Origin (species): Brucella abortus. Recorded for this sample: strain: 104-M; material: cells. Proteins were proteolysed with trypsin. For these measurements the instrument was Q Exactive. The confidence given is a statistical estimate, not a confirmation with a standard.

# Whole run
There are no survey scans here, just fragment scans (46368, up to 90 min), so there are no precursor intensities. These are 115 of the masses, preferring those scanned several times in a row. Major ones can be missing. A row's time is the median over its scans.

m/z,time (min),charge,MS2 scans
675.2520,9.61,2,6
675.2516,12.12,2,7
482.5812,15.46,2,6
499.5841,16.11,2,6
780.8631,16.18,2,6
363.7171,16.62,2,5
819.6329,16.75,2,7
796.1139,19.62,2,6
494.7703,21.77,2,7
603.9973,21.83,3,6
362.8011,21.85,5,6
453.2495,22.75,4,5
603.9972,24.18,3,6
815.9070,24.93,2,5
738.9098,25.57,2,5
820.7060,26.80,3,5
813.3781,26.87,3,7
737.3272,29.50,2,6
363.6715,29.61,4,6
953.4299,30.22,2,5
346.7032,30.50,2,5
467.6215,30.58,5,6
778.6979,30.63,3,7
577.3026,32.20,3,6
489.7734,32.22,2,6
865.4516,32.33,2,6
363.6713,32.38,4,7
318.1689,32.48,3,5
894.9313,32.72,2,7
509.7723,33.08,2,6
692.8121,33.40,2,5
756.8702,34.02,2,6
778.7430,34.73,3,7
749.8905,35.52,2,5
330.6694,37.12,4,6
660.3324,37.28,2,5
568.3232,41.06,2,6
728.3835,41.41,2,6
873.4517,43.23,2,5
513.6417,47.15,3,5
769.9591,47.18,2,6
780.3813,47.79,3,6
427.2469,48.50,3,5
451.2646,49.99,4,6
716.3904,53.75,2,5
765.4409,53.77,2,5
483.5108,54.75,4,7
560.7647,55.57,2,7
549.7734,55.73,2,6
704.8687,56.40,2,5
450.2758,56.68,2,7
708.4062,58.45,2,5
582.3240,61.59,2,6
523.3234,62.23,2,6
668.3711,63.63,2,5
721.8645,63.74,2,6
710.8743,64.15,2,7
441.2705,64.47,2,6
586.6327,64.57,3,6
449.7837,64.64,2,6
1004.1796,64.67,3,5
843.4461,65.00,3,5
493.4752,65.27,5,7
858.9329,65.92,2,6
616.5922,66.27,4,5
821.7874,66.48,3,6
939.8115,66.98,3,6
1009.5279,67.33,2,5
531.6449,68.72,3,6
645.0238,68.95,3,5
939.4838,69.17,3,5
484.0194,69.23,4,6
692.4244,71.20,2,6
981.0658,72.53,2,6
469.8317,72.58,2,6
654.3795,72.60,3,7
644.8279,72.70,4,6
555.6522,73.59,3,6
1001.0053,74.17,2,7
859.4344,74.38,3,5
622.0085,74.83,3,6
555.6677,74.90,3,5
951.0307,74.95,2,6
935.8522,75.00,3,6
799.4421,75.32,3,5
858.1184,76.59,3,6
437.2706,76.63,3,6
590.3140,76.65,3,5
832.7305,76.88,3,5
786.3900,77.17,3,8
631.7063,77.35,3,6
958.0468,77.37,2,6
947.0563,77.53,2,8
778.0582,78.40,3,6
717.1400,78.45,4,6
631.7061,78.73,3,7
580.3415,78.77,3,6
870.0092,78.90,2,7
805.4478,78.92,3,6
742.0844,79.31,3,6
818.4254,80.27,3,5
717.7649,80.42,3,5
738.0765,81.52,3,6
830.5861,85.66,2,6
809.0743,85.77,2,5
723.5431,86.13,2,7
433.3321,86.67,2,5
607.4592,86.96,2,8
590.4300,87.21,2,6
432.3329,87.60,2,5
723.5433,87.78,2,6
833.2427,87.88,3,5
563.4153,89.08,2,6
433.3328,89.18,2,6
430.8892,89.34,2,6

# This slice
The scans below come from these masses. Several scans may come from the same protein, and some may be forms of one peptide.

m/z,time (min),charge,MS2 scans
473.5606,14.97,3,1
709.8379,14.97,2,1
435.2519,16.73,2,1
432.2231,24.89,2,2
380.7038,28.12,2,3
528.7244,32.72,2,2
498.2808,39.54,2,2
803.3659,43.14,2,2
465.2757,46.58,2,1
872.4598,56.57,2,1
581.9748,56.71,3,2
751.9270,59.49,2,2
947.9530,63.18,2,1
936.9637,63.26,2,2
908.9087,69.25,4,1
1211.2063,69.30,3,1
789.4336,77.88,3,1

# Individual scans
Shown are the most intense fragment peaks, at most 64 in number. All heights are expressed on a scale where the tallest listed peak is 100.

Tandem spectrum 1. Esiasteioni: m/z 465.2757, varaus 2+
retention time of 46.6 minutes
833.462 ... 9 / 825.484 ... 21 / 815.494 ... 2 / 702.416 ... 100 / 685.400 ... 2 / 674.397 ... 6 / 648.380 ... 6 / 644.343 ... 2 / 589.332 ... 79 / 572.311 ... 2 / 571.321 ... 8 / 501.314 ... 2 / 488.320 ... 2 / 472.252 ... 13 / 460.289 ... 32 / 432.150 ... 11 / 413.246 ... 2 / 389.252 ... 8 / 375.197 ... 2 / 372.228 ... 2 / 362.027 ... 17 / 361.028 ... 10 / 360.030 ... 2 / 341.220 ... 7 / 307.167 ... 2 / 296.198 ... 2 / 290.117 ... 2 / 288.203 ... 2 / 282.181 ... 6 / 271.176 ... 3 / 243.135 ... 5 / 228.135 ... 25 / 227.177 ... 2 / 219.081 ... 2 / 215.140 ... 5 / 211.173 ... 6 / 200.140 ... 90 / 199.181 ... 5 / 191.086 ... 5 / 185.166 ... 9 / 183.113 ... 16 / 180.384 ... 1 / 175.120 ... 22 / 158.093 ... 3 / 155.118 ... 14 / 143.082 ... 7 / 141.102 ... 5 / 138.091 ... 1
Peak assignments:
ion	m/z
y1 +R	175.120
y2 +L	288.203
y3 +T	389.252
y4 +A	460.289
y5 +E	589.332
y6 +I	702.416
y7 +L	815.494
b2 +NL	228.135
b3 +I	341.220
y1-NH3	158.093
y2-NH3	271.176
y3-NH3	372.228
y5-H2O	571.321
y5-NH3	572.311
a2	200.140
LI-CO internal	199.181
TL internal	215.140
LI internal	227.177
IE internal	243.135
Leading candidate: NLIEATLR
Posterior probability: 0.99
Close rivals: nothing close
From: Uncharacterized protein (BruAb1_1798, Q57B70)

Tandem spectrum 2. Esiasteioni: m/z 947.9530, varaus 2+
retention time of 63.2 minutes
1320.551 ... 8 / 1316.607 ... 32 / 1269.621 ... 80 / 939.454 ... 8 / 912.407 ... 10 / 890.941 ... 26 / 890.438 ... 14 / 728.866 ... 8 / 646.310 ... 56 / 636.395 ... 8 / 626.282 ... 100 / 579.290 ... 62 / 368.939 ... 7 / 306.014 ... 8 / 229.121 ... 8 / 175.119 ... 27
Peak assignments:
ion	m/z
y1 +R	175.119
y5	579.290
y12	1269.621
y16 2+	890.438
b2 +DI	229.121
b5 +FID(na)	626.282
b12	1316.607
y16 2+ 13C	890.941
Leading candidate: DIFIDPNPVPADGFAER plus a sodium ion in place of a proton (+21.982 Da), site not determined
Posterior probability: 0.40
Close rivals: nothing close
From: Uncharacterized protein (BruAb1_1798, Q57B70), if the peptide is right

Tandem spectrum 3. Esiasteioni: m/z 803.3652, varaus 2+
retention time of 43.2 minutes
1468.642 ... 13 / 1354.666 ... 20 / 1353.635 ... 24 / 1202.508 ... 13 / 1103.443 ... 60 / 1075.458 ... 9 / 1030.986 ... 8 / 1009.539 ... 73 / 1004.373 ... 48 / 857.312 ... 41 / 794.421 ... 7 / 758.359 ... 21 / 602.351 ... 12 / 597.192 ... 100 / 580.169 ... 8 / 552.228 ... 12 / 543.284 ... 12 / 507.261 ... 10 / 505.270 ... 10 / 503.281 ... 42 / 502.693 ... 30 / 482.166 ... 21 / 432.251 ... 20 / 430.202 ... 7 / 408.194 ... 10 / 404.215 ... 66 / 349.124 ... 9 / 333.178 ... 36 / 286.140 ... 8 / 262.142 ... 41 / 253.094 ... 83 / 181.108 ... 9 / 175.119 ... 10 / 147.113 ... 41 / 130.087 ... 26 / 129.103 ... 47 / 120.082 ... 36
Peak assignments:
ion	m/z
y1 +K	147.113
y2 +D	262.142
y3 +A	333.178
y4 +A	404.215
y5 +V	503.281
y6 +V	602.351
y9 +PYF	1009.539
y9 2+	505.270
y12 +NDD	1353.635
y13 +D	1468.642
b2 +HD	253.094
b4 +ND	482.166
b5 +D	597.192
b7 +PY	857.312
b8 +F	1004.373
b8 2+	502.693
b9 +V	1103.443
b9 2+	552.228
b10 +V	1202.508
y1-H2O	129.103
y1-NH3	130.087
b3-H2O	349.124
b5-NH3	580.169
PYF internal	408.194
PYFV internal	507.261
immonium F	120.082
Leading candidate: HDNDDPYFVVAADK
Posterior probability: 0.99
Close rivals: nothing close
From: Uncharacterized protein (BruAb1_1798, Q57B70)

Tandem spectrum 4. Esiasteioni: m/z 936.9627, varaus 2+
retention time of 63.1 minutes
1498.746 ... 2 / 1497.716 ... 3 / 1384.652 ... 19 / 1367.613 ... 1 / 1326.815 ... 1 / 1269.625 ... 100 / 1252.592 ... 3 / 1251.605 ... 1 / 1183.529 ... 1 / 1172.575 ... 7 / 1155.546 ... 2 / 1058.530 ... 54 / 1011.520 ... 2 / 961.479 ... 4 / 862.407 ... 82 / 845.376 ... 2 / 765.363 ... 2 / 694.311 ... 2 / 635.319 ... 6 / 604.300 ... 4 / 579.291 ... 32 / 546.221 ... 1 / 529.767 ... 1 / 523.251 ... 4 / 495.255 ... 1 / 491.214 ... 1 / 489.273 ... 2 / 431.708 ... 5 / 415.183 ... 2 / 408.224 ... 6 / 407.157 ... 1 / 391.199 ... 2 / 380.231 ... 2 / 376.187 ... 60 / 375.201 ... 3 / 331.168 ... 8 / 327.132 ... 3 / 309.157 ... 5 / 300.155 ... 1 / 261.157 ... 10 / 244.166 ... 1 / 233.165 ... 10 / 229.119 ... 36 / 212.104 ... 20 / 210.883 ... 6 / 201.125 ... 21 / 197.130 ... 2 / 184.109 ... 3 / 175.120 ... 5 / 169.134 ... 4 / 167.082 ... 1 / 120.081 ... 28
Peak assignments:
ion	m/z
y1 +R	175.120
y3 +AE	375.201
y5 +GF	579.291
y7 +AD	765.363
y8 +P	862.407
y8 2+	431.708
y9 +V	961.479
y10 +P	1058.530
y10 2+	529.767
y11 +N	1172.575
y12 +P	1269.625
y12 2+	635.319
y13 +D	1384.652
b2 +DI	229.119
b3 +F	376.187
b4 +I	489.273
b5 +D	604.300
b9	1011.520
y8-NH3	845.376
y11-NH3	1155.546
y12-H2O	1251.605
y12-NH3	1252.592
a2	201.125
PV-CO internal	169.134
PN-CO internal	184.109
PV internal	197.130
PN internal	212.104
PNP internal	309.157
DPN internal	327.132
PNPV internal	408.224
immonium F	120.081
Leading candidate: DIFIDPNPVPADGFAER
Posterior probability: 0.99
Close rivals: nothing close
From: Uncharacterized protein (BruAb1_1798, Q57B70)

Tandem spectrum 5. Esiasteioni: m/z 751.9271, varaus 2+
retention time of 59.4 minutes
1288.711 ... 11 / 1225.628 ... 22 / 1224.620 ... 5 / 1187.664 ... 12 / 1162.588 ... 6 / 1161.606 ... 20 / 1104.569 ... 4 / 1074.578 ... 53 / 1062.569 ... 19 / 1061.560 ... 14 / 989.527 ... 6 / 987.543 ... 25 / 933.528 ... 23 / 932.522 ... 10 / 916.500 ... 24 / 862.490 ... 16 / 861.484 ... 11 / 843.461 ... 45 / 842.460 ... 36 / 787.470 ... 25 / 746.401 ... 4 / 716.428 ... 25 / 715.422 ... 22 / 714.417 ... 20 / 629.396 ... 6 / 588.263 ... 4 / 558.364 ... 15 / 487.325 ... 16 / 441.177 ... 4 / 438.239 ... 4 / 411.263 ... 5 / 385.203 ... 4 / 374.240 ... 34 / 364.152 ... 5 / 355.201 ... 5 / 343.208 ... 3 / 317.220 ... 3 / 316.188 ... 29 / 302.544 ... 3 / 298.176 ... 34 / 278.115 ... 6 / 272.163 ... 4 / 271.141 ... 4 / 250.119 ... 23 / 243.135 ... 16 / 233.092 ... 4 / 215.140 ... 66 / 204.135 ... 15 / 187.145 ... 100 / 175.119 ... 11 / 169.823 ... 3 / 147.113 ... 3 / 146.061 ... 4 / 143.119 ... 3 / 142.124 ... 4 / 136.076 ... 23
Peak assignments:
ion	m/z
y1 +K	147.113
y2 +G	204.135
y3 +L	317.220
y4 +G	374.240
y5 +I	487.325
y6 +A	558.364
y7 +A	629.396
y8 +S	716.428
y9 +A	787.470
y10 +E	916.500
y11 +A	987.543
y12 +S	1074.578
y13 +L	1187.664
y14 +T	1288.711
b2 +TI	215.140
b3 +T	316.188
b3-H2O	298.176
b4-H2O	411.263
a2	187.145
LSA internal	272.163
Leading candidate: TITLSAEASAAIGLGK
Posterior probability: 0.99
Close rivals: nothing close
From: Uncharacterized protein (BruAb1_1798, Q57B70)

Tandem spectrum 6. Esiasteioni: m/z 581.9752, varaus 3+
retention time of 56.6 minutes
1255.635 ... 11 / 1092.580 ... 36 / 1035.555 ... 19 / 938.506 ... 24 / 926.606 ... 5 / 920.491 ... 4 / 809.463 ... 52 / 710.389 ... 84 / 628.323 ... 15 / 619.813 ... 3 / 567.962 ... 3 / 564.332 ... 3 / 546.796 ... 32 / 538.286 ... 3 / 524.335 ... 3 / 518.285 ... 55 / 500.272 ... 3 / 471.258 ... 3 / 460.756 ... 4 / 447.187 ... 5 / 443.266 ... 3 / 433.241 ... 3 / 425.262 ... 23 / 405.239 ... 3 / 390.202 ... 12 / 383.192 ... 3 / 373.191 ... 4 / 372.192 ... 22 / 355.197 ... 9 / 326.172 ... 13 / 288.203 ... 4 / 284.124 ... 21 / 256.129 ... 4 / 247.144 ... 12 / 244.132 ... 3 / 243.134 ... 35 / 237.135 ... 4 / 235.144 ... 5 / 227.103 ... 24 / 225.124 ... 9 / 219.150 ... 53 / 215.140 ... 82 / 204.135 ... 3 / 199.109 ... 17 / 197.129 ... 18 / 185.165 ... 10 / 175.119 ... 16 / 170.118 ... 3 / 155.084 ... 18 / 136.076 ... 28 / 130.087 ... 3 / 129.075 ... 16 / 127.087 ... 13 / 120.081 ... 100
Peak assignments:
ion	m/z
y1 +R	175.119
y2 +L	288.203
y3 +H	425.262
y4 +V	524.335
y6 +EG	710.389
y7 +V	809.463
y7 2+	405.239
y8 +E	938.506
y9 +P	1035.555
y9 2+	518.285
y10 +G	1092.580
y10 2+	546.796
y11 +Y	1255.635
y11 2+	628.323
b2 +EI	243.134
b3 +F	390.202
y5-NH3	564.332
y8-H2O	920.491
y8-H2O 2+	460.756
y10-NH3 2+	538.286
y11-NH3 2+	619.813
b2-H2O	225.124
b3-H2O	372.192
b4-H2O	471.258
a2	215.140
PE-CO internal	199.109
FV-CO internal	219.150
PE internal	227.103
VH internal	237.135
FV internal	247.144
GPE internal	284.124
PEV internal	326.172
GPEV internal	383.192
YGPE internal	447.187
immonium F	120.081
immonium Y	136.076
Leading candidate: EIFVYGPEVEGVHLR
Posterior probability: 0.99
Close rivals: nothing close
From: Uncharacterized protein (BruAb1_1798, Q57B70)

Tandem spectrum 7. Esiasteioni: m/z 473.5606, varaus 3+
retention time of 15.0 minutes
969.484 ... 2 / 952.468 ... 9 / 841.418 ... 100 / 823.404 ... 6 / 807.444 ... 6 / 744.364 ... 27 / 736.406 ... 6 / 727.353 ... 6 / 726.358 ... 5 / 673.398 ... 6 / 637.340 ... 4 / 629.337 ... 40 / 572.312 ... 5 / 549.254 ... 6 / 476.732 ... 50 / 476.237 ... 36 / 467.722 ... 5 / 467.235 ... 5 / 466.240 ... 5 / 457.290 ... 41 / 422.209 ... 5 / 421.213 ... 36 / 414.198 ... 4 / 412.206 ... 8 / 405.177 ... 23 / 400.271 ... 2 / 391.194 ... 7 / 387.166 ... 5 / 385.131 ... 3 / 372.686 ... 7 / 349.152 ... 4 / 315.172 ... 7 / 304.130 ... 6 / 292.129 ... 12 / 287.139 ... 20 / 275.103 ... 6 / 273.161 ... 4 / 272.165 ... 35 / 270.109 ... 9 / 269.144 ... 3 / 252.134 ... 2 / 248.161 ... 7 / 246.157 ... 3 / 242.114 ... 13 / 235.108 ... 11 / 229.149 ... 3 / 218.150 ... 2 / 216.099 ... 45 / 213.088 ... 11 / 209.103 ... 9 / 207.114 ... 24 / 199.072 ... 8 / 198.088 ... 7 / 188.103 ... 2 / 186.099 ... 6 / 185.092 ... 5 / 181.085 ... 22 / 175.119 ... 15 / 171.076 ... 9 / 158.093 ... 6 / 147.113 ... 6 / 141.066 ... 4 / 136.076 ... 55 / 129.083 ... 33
Peak assignments:
ion	m/z
y1 +R	175.119
y3 +KP	400.271
y4 +G	457.290
y4 2+	229.149
y5 +D	572.312
y6 +G	629.337
y6 2+	315.172
y7 +D	744.364
y7 2+	372.686
y8 +P	841.418
y8 2+	421.213
y9 +Q	969.484
b2 +TN	216.099
b3 +A	287.139
y1-NH3	158.093
y7-H2O	726.358
y8-H2O	823.404
y8-H2O 2+	412.206
y9-H2O 2+	476.237
y9-NH3 2+	476.732
b2-H2O	198.088
b2-NH3	199.072
b3-NH3	270.109
a2	188.103
PD-CO internal	185.092
AY-CO internal	207.114
PD internal	213.088
AY internal	235.108
YQ internal	292.129
NAY internal	349.152
immonium Y	136.076
Leading candidate: TNAYQPDGDGKPR
Posterior probability: 0.99
Close rivals: nothing close
From: Uncharacterized protein (BruAb1_1798, Q57B70)

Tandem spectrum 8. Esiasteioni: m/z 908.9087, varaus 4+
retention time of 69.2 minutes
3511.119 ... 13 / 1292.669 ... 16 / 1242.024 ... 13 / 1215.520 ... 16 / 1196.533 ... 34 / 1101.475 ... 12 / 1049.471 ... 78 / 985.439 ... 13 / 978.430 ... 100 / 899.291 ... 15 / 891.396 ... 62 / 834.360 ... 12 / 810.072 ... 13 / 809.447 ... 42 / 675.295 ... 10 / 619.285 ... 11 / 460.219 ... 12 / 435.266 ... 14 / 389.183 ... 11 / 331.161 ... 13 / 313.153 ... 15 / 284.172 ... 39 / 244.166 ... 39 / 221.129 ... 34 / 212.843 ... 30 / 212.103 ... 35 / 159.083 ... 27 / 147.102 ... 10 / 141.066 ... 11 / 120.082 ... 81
Peak assignments:
ion	m/z
y2 +HK	284.172
y5 +GYD	619.285
y7 2+ +SA	389.183
y9 +GG	891.396
y10 +S	978.430
y11 +A	1049.471
y12 +F	1196.533
b4	331.161
b2-H2O	141.066
b3-H2O	212.103
b4-H2O	313.153
b5-H2O	460.219
immonium F	120.082
Leading candidate: GTATFSDTANAISQAHDFWLDDAFASGGSAGYDHK selected as M+1
Posterior probability: 0.90
Close rivals: nothing close
From: Uncharacterized protein (BruAb1_1798, Q57B70)

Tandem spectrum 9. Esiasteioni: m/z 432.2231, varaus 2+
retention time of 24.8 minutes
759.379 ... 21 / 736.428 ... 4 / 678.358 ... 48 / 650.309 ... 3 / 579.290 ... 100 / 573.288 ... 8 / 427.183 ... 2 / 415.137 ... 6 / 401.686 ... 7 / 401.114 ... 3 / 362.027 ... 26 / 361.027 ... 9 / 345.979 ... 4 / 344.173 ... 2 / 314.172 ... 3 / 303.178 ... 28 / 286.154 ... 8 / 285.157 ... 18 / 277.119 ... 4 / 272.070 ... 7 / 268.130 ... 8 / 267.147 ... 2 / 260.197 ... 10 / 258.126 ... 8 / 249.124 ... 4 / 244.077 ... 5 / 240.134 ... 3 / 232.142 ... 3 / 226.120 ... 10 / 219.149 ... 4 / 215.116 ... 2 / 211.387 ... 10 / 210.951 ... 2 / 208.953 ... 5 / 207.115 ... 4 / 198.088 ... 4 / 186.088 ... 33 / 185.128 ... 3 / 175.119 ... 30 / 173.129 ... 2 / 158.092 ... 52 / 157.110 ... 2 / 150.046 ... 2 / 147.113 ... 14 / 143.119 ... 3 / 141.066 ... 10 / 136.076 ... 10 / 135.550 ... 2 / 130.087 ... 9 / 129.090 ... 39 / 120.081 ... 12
Peak assignments:
ion	m/z
y1 +R	175.119
y2 +G	232.142
y3 +A	303.178
y5 +FE	579.290
y6 +V	678.358
b2 +NA	186.088
b3 +V	285.157
y1-H2O	157.110
y2-NH3	215.116
y3-NH3	286.154
b3-H2O	267.147
b3-NH3	268.130
a2	158.092
FE-CO internal	249.124
FE internal	277.119
immonium F	120.081
Leading candidate: NAVFEAGR
Posterior probability: 0.99
Close rivals: nothing close
From: Uncharacterized protein (BruAb1_1798, Q57B70)

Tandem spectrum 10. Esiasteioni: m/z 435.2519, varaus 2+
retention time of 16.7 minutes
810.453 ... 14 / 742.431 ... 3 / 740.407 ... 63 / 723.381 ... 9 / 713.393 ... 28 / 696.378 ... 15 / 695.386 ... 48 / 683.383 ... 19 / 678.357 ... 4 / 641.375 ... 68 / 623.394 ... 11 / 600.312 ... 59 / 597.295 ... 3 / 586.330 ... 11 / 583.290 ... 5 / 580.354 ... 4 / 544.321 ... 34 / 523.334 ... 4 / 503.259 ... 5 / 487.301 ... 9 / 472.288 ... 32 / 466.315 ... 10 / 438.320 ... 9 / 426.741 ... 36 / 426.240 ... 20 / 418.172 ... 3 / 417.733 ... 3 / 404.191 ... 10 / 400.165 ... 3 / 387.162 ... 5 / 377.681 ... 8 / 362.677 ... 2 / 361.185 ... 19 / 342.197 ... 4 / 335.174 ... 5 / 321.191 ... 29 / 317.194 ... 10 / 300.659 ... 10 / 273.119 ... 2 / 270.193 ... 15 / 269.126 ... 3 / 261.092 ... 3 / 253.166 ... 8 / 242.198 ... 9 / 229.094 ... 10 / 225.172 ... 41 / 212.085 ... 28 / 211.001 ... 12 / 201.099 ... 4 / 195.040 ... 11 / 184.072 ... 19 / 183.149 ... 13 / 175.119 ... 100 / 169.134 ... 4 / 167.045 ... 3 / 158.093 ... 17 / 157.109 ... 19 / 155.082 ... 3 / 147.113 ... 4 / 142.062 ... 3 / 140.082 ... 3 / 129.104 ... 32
Peak assignments:
ion	m/z
y1 +R	175.119
y4 +GGD	404.191
y5 +V	503.259
y6 +P	600.312
y6 2+	300.659
y7 +L	713.393
b2 +RL	270.193
b4 +PV	466.315
b5 +G	523.334
b6 +G	580.354
b7 +D	695.386
y1-H2O	157.109
y1-NH3	158.093
y2-NH3	273.119
y4-NH3	387.162
y6-NH3	583.290
b2-NH3	253.166
b7-NH3	678.357
a2	242.198
a4	438.320
p-NH3 2+	426.741
Leading candidate: RLPVGGDR
Posterior probability: 0.99
Close rivals: nothing close
From: Uncharacterized protein (BruAb1_1798, Q57B70)

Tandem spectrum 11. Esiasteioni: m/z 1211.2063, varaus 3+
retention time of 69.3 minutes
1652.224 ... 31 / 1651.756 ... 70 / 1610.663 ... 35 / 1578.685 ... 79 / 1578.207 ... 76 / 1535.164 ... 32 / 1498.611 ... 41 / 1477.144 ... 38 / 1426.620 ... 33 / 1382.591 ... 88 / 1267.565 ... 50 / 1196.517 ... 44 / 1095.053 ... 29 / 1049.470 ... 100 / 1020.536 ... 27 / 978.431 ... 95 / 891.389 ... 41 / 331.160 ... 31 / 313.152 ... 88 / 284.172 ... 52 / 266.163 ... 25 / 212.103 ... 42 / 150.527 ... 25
Peak assignments:
ion	m/z
y2 +HK	284.172
y9	891.389
y10 +S	978.431
y11 +A	1049.470
y12 +F	1196.517
y13 +A	1267.565
y14 +D	1382.591
b4	331.160
b3-H2O	212.103
b4-H2O	313.152
Leading candidate: GTATFSDTANAISQAHDFWLDDAFASGGSAGYDHK
Posterior probability: 0.60
Close rivals: nothing close
From: Uncharacterized protein (BruAb1_1798, Q57B70), if the peptide is right

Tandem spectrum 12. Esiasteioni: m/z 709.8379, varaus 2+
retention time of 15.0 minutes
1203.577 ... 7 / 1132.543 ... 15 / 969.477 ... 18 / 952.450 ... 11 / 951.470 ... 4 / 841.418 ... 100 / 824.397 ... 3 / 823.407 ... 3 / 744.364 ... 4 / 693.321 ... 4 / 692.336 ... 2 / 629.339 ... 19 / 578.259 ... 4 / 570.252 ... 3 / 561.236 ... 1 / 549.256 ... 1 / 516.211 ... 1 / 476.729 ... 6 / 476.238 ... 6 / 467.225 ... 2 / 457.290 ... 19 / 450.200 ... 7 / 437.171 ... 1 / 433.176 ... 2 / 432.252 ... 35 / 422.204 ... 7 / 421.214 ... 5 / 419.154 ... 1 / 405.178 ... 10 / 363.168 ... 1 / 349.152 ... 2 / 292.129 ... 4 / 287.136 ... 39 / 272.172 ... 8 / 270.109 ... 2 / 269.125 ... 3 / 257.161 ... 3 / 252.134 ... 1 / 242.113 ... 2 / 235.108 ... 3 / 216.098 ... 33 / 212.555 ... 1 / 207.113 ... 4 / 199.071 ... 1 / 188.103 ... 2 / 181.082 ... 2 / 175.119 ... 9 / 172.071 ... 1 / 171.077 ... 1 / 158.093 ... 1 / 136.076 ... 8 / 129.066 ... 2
Same neutral mass as scan 7, in a different charge state and at about the same time. Recurring here: that scan's b3, y1, y4, y6, y7, y8, y8 2+ and y9.
Peak assignments:
ion	m/z
y1 +R	175.119
y2 +P	272.172
y4 +GK	457.290
y6 +GD	629.339
y7 +D	744.364
y8 +P	841.418
y8 2+	421.214
y9 +Q	969.477
y10 +Y	1132.543
y11 +A	1203.577
b2 +TN	216.098
b3 +A	287.136
b4 +Y	450.200
b5 +Q	578.259
y1-NH3	158.093
y8-H2O	823.407
y8-NH3	824.397
y9-H2O	951.470
y9-NH3	952.450
y9-H2O 2+	476.238
y9-NH3 2+	476.729
b2-NH3	199.071
b3-H2O	269.125
b3-NH3	270.109
b4-NH3	433.176
b5-NH3	561.236
a2	188.103
a4	422.204
AY-CO internal	207.113
AY internal	235.108
YQ internal	292.129
NAY internal	349.152
AYQ internal	363.168
PDGDGK internal	570.252
immonium Y	136.076
Leading candidate: TNAYQPDGDGKPR
Posterior probability: 0.99
Close rivals: nothing close
From: Uncharacterized protein (BruAb1_1798, Q57B70)

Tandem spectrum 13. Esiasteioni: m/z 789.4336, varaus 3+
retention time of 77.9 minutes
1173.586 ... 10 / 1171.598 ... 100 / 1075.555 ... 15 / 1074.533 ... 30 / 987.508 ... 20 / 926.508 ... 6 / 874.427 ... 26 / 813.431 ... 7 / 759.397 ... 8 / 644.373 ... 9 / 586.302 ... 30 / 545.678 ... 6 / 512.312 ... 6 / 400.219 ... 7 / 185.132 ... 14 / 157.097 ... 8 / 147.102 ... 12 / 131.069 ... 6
Peak assignments:
ion	m/z
y5	644.373
y6 +D	759.397
y7 +D	874.427
y8 +I	987.508
y9 +S	1074.533
y10 +P	1171.598
y10 2+	586.302
b5	512.312
b8 +ETA	813.431
b9 +L	926.508
GV internal	157.097
Leading candidate: LVDAIETALLGVPSIDDDQILR
Posterior probability: 0.90
Close rivals: nothing close
From: Uncharacterized protein (BruAb1_1798, Q57B70)

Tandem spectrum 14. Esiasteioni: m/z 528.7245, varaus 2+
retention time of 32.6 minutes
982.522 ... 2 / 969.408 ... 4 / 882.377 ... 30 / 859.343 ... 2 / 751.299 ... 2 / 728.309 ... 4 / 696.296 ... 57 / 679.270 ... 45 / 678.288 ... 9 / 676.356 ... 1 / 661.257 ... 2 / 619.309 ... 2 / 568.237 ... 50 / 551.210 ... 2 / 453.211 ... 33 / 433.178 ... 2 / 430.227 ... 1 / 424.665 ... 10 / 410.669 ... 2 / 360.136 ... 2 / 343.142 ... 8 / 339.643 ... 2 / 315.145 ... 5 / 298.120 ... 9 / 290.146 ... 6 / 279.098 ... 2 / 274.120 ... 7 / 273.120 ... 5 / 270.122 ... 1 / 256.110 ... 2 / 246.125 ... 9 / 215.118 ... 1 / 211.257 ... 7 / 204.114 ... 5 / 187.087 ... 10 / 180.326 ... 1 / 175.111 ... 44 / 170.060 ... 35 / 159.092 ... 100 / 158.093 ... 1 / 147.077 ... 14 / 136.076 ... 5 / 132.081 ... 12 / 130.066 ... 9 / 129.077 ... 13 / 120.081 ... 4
Peak assignments:
ion	m/z
y2 +DR	290.146
y3 +Y	453.211
y4 +D	568.237
y5 +Q	696.296
y6 +W	882.377
y7 +S	969.408
y1-NH3	158.093
y2-NH3	273.120
y4-NH3	551.210
y5-H2O	678.288
y5-NH3	679.270
y5-H2O 2+	339.643
y6-NH3 2+	433.178
b3-H2O	343.142
a2	147.077
SW-CO internal	246.125
SW-H2O internal	256.110
SW internal	274.120
DY internal	279.098
WQ internal	315.145
immonium Y	136.076
immonium W	159.092
Leading candidate: SSWQDYDR
Posterior probability: 0.99
Close rivals: nothing close
From: Uncharacterized protein (BruAb1_1798, Q57B70)

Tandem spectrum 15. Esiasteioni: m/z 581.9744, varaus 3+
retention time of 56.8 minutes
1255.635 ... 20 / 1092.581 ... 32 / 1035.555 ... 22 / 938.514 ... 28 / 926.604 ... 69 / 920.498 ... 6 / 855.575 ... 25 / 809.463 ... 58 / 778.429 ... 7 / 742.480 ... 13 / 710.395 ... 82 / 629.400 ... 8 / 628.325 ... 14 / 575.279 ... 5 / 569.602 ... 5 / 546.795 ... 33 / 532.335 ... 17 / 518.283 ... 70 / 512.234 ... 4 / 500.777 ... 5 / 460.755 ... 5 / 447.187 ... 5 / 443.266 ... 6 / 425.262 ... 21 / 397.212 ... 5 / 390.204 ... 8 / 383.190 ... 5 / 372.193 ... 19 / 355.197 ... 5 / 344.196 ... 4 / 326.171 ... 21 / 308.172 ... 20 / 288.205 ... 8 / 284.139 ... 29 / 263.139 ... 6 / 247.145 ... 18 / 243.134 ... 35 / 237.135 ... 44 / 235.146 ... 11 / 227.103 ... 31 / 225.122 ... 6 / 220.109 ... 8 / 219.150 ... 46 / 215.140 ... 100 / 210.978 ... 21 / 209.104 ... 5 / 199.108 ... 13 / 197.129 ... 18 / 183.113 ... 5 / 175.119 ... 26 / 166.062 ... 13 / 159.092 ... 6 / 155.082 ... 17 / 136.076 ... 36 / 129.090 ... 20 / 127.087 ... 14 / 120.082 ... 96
The same precursor as scan 6 and at about the same time. Recurring here: that scan's y7, y8, y9, y9 2+, y10, y10 2+, y11 and y11 2+.
Peak assignments:
ion	m/z
y1 +R	175.119
y2 +L	288.205
y3 +H	425.262
y6 +EGV	710.395
y7 +V	809.463
y8 +E	938.514
y9 +P	1035.555
y9 2+	518.283
y10 +G	1092.581
y10 2+	546.795
y11 +Y	1255.635
y11 2+	628.325
b2 +EI	243.134
b3 +F	390.204
y8-H2O	920.498
y8-H2O 2+	460.755
b2-H2O	225.122
b3-H2O	372.193
a2	215.140
GP-CO internal	127.087
GP internal	155.082
PE-CO internal	199.108
FV-CO internal	219.150
PE internal	227.103
VY-CO internal	235.146
FV internal	247.145
VY internal	263.139
PEV internal	326.171
GPEV internal	383.190
YGPE internal	447.187
PEVEG internal	512.234
immonium F	120.082
immonium Y	136.076
Leading candidate: EIFVYGPEVEGVHLR
Posterior probability: 0.99
Close rivals: nothing close
From: Uncharacterized protein (BruAb1_1798, Q57B70)
Likely also present: VHALLLEIVR (2+, m/z 581.87): b2 237.135, b3 308.172, y5 629.400, y6 742.480, y8 926.604

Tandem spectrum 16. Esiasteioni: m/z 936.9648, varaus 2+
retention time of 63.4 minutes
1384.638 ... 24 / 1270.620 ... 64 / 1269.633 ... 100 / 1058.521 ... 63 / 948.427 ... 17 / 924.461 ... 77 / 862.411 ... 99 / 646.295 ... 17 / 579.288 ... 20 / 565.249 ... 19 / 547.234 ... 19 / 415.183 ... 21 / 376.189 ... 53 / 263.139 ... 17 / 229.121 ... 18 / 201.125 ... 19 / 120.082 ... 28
The same precursor as scan 4 and at about the same time. Recurring here: that scan's b2, b3, y5, y8, y10, y12 and y13.
Peak assignments:
ion	m/z
y5	579.288
y8 +PAD	862.411
y10 +PV	1058.521
y12 +PN	1269.633
y13 +D	1384.638
b2 +DI	229.121
b3 +F	376.189
a2	201.125
immonium F	120.082
Leading candidate: DIFIDPNPVPADGFAER
Posterior probability: 0.90
Close rivals: nothing close
From: Uncharacterized protein (BruAb1_1798, Q57B70)

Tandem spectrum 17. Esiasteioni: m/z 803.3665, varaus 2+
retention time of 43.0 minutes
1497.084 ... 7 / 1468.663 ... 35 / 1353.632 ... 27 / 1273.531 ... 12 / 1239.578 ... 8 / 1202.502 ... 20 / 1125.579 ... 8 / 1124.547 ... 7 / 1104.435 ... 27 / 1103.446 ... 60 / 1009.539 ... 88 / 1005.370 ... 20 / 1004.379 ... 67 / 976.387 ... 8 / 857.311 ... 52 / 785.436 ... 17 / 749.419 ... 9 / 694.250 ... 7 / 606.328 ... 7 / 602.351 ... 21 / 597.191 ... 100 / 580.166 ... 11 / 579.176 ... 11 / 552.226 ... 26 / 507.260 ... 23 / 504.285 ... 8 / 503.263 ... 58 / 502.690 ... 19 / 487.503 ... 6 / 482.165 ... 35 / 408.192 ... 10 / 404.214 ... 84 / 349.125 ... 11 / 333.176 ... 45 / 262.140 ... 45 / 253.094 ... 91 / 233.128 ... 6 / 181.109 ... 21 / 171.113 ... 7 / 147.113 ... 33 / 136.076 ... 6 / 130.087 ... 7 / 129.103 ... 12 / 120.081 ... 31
The same precursor as scan 3 and at about the same time. The peaks in common include scan 3's y1, y2, y3, y4, y6, y9, y12 and y13.
Peak assignments:
ion	m/z
y1 +K	147.113
y2 +D	262.140
y3 +A	333.176
y4 +A	404.214
y6 +VV	602.351
y7 +F	749.419
y9 +PY	1009.539
y11 +DD	1239.578
y12 +N	1353.632
y13 +D	1468.663
b2 +HD	253.094
b4 +ND	482.165
b5 +D	597.191
b6 +P	694.250
b7 +Y	857.311
b8 +F	1004.379
b8 2+	502.690
b9 +V	1103.446
b9 2+	552.226
b10 +V	1202.502
y1-H2O	129.103
y1-NH3	130.087
b3-H2O	349.125
b5-H2O	579.176
b5-NH3	580.166
a8	976.387
VA internal	171.113
PYF internal	408.192
PYFV internal	507.260
PYFVV internal	606.328
immonium F	120.081
immonium Y	136.076
Leading candidate: HDNDDPYFVVAADK
Posterior probability: 0.99
Close rivals: nothing close
From: Uncharacterized protein (BruAb1_1798, Q57B70)

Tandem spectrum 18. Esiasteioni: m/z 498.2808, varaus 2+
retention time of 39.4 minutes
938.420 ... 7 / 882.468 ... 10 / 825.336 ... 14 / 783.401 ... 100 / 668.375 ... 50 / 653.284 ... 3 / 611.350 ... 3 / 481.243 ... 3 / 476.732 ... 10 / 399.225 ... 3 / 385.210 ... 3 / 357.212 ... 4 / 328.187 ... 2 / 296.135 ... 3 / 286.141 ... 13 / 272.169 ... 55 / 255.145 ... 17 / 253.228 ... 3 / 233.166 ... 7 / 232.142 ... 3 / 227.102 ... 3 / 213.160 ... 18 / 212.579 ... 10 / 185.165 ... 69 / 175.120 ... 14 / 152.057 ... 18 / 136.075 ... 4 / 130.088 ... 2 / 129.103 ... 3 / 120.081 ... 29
Peak assignments:
ion	m/z
y1 +R	175.120
y2 +P	272.169
y5 +LPE	611.350
y6 +G	668.375
y7 +D	783.401
y8 +V	882.468
b2 +LV	213.160
b3 +D	328.187
b4 +G	385.210
y2-NH3	255.145
y4-NH3	481.243
a2	185.165
a4	357.212
PE internal	227.102
DGL internal	286.141
Leading candidate: LVDGLPEPR
Posterior probability: 0.99
Close rivals: nothing close
From: Uncharacterized protein (BruAb1_1798, Q57B70)

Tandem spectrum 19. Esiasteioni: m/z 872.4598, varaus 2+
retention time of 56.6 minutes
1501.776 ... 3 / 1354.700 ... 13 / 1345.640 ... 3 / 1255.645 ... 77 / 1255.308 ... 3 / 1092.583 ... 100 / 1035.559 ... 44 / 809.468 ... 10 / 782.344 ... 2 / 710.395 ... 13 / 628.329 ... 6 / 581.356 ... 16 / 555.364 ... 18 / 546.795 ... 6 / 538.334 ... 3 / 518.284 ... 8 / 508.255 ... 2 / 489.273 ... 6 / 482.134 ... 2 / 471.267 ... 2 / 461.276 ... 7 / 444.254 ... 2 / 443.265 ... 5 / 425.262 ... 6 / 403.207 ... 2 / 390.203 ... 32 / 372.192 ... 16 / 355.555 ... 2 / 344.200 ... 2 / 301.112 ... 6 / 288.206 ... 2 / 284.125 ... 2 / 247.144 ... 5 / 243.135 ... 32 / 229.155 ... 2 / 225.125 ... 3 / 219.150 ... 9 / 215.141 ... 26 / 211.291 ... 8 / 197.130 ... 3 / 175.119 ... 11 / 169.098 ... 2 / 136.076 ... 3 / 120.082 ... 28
The same neutral mass as scan 6, at another charge and at about the same time. Recurring here: that scan's y6, y7, y9, y9 2+, y10, y10 2+, y11 and y11 2+.
Peak assignments:
ion	m/z
y1 +R	175.119
y2 +L	288.206
y3 +H	425.262
y5 +GV	581.356
y6 +E	710.395
y7 +V	809.468
y9 +PE	1035.559
y9 2+	518.284
y10 +G	1092.583
y10 2+	546.795
y11 +Y	1255.645
y11 2+	628.329
y13 +FV	1501.776
b2 +EI	243.135
b3 +F	390.203
b4 +V	489.273
b2-H2O	225.125
b3-H2O	372.192
a2	215.141
a4	461.276
FV-CO internal	219.150
FV internal	247.144
GPE internal	284.125
immonium F	120.082
immonium Y	136.076
Leading candidate: EIFVYGPEVEGVHLR
Posterior probability: 0.99
Close rivals: nothing close
From: Uncharacterized protein (BruAb1_1798, Q57B70)

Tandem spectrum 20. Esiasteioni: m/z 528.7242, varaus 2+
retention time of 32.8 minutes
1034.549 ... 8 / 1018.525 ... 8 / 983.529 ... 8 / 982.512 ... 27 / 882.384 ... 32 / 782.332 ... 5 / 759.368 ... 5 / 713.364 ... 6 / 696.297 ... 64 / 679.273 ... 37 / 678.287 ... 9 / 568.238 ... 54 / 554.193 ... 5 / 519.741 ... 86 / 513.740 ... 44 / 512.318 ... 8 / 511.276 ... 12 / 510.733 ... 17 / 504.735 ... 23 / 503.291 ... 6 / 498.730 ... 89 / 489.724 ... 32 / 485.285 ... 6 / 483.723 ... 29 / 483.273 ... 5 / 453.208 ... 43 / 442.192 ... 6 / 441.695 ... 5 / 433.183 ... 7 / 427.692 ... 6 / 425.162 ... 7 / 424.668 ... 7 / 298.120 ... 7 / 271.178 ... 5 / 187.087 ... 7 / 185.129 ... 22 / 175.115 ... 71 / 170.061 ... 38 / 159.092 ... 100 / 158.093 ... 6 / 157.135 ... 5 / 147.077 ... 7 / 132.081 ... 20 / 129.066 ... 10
The same precursor as scan 14 and at about the same time. The peaks in common include scan 14's y3, y4, y5 and y6.
Peak assignments:
ion	m/z
y3 +YDR	453.208
y4 +D	568.238
y5 +Q	696.297
y6 +W	882.384
y6 2+	441.695
y1-NH3	158.093
y5-H2O	678.287
y5-NH3	679.273
y6-NH3 2+	433.183
a2	147.077
immonium W	159.092
Leading candidate: SSWQDYDR
Posterior probability: 0.99
Close rivals: nothing close
From: Uncharacterized protein (BruAb1_1798, Q57B70)

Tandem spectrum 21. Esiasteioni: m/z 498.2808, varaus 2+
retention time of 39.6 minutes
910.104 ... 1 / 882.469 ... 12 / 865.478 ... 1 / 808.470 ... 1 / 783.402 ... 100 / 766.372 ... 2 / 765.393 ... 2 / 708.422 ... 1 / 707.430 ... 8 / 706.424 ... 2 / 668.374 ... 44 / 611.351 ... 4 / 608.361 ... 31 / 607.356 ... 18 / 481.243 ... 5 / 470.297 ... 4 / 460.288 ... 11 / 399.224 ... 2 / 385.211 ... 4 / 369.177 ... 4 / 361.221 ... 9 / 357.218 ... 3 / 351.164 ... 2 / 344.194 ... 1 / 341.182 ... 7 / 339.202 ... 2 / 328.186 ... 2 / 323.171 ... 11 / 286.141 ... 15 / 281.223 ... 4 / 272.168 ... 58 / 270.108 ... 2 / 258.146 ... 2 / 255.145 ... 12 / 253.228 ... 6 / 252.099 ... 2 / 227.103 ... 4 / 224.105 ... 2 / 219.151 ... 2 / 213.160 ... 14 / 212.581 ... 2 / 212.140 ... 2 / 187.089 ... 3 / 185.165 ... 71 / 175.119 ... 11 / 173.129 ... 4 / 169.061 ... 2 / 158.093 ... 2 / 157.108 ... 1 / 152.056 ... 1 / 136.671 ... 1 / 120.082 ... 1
The same precursor as scan 18 and at about the same time. The peaks in common include that scan's b2, b3, b4, y1, y5, y6, y7 and y8.
Peak assignments:
ion	m/z
y1 +R	175.119
y5	611.351
y6 +G	668.374
y7 +D	783.402
y8 +V	882.469
b2 +LV	213.160
b3 +D	328.186
b4 +G	385.211
y1-H2O	157.108
y1-NH3	158.093
y2-NH3	255.145
y4-NH3	481.243
y7-H2O	765.393
y7-NH3	766.372
a2	185.165
PE internal	227.103
DGL internal	286.141
Leading candidate: LVDGLPEPR
Posterior probability: 0.99
Close rivals: nothing close
From: Uncharacterized protein (BruAb1_1798, Q57B70)

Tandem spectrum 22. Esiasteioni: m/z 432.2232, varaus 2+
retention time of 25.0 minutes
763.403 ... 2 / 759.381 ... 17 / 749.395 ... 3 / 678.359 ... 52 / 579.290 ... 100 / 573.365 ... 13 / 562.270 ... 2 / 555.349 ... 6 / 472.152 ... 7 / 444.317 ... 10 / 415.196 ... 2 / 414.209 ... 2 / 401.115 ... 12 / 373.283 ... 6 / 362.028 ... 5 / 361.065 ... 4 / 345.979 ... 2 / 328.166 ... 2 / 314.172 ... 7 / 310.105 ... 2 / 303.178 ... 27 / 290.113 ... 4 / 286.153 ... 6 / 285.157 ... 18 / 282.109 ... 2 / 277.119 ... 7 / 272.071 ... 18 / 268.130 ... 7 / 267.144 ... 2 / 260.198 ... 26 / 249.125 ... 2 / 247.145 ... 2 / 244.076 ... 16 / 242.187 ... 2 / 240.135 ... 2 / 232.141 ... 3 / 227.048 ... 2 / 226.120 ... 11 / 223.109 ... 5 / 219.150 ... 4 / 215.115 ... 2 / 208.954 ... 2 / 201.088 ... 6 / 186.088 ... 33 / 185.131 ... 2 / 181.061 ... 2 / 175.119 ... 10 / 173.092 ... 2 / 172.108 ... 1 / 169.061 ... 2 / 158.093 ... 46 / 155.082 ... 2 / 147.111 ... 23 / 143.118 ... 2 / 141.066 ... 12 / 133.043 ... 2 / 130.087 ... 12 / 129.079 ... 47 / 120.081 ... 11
Same precursor as scan 9 and at about the same time. Shared peaks include scan 9's b2, b3, y1, y2, y3, y5 and y6.
Peak assignments:
ion	m/z
y1 +R	175.119
y2 +G	232.141
y3 +A	303.178
y5 +FE	579.290
y6 +V	678.359
y7 +A	749.395
b2 +NA	186.088
b3 +V	285.157
y2-NH3	215.115
y3-NH3	286.153
y4-H2O	414.209
b2-NH3	169.061
b3-H2O	267.144
b3-NH3	268.130
b4-NH3	415.196
a2	158.093
EA-CO internal	173.092
EA internal	201.088
VF-CO internal	219.150
VF internal	247.145
FE-CO internal	249.125
FE internal	277.119
immonium F	120.081
Leading candidate: NAVFEAGR
Posterior probability: 0.99
Close rivals: nothing close
From: Uncharacterized protein (BruAb1_1798, Q57B70)

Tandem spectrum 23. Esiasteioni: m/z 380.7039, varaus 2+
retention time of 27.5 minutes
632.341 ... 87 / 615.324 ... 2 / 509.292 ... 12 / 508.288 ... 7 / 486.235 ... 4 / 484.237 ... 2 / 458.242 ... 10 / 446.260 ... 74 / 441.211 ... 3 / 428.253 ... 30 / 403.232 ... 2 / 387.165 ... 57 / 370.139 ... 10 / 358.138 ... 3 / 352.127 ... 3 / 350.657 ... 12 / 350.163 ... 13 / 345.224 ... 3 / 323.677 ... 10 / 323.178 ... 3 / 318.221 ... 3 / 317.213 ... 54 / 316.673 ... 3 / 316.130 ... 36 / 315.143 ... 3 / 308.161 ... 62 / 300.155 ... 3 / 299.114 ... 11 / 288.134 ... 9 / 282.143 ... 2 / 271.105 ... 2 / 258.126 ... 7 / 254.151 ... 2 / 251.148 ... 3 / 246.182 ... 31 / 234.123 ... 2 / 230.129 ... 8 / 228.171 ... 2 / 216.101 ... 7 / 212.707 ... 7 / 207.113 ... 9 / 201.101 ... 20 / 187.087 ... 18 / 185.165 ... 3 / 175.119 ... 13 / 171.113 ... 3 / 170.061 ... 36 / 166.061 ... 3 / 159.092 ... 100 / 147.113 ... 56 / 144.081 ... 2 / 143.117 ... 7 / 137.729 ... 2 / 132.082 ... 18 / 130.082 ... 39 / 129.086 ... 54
Peak assignments:
ion	m/z
y1 +K	147.113
y2 +V	246.182
y3 +A	317.213
y4 +E	446.260
y5 +W	632.341
y5 2+	316.673
b3 +GAW	315.143
y2-H2O	228.171
y4-H2O	428.253
y5-NH3	615.324
y5-NH3 2+	308.161
AV-CO internal	143.117
AV internal	171.113
AW-CO internal	230.129
AW internal	258.126
EAV-H2O internal	282.143
WE-CO internal	288.134
EAV internal	300.155
WE internal	316.130
AWE internal	387.165
WEAV internal	486.235
immonium W	159.092
Leading candidate: GAWEAVK
Posterior probability: 0.98
Close rivals: nothing close
From: Uncharacterized protein (BruAb1_1798, Q57B70)

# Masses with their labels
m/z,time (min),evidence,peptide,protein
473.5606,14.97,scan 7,TNAYQPDGDGKPR,Uncharacterized protein (Q57B70)
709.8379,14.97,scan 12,TNAYQPDGDGKPR,Uncharacterized protein (Q57B70)
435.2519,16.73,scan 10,RLPVGGDR,Uncharacterized protein (Q57B70)
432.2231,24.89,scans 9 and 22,NAVFEAGR,Uncharacterized protein (Q57B70)
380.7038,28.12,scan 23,GAWEAVK,Uncharacterized protein (Q57B70)
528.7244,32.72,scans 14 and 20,SSWQDYDR,Uncharacterized protein (Q57B70)
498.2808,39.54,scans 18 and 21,LVDGLPEPR,Uncharacterized protein (Q57B70)
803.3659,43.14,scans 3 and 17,HDNDDPYFVVAADK,Uncharacterized protein (Q57B70)
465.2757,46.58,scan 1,NLIEATLR,Uncharacterized protein (Q57B70)
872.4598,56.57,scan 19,EIFVYGPEVEGVHLR,Uncharacterized protein (Q57B70)
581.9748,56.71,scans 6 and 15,EIFVYGPEVEGVHLR,Uncharacterized protein (Q57B70)
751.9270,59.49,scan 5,TITLSAEASAAIGLGK,Uncharacterized protein (Q57B70)
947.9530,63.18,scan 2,DIFIDPNPVPADGFAER + a sodium ion in place of a proton (+21.982 Da) (site open) (only a guess),"Uncharacterized protein (Q57B70), if the peptide is right"
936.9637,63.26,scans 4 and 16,DIFIDPNPVPADGFAER,Uncharacterized protein (Q57B70)
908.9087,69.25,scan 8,GTATFSDTANAISQAHDFWLDDAFASGGSAGYDHK selected as M+1,Uncharacterized protein (Q57B70)
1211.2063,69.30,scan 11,GTATFSDTANAISQAHDFWLDDAFASGGSAGYDHK (uncertain),"Uncharacterized protein (Q57B70), if the peptide is right"
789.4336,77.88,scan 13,LVDAIETALLGVPSIDDDQILR,Uncharacterized protein (Q57B70)

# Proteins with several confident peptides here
- Scans 1, 3, 4, 5, 6, 7, 8, 9, 10, 12, 13, 14, 15, 16, 17, 18, 19, 20, 21, 22 and 23: 13 peptides of Uncharacterized protein (BruAb1_1798, Q57B70). These scans cover residues 719-740, 744-764, 775-783, 787-801, 850-865, 896-944, 952-958, 1006-1022, 1031-1038 and 1054-1069 of its 1600 residues. Scans 2 and 11 may belong here too.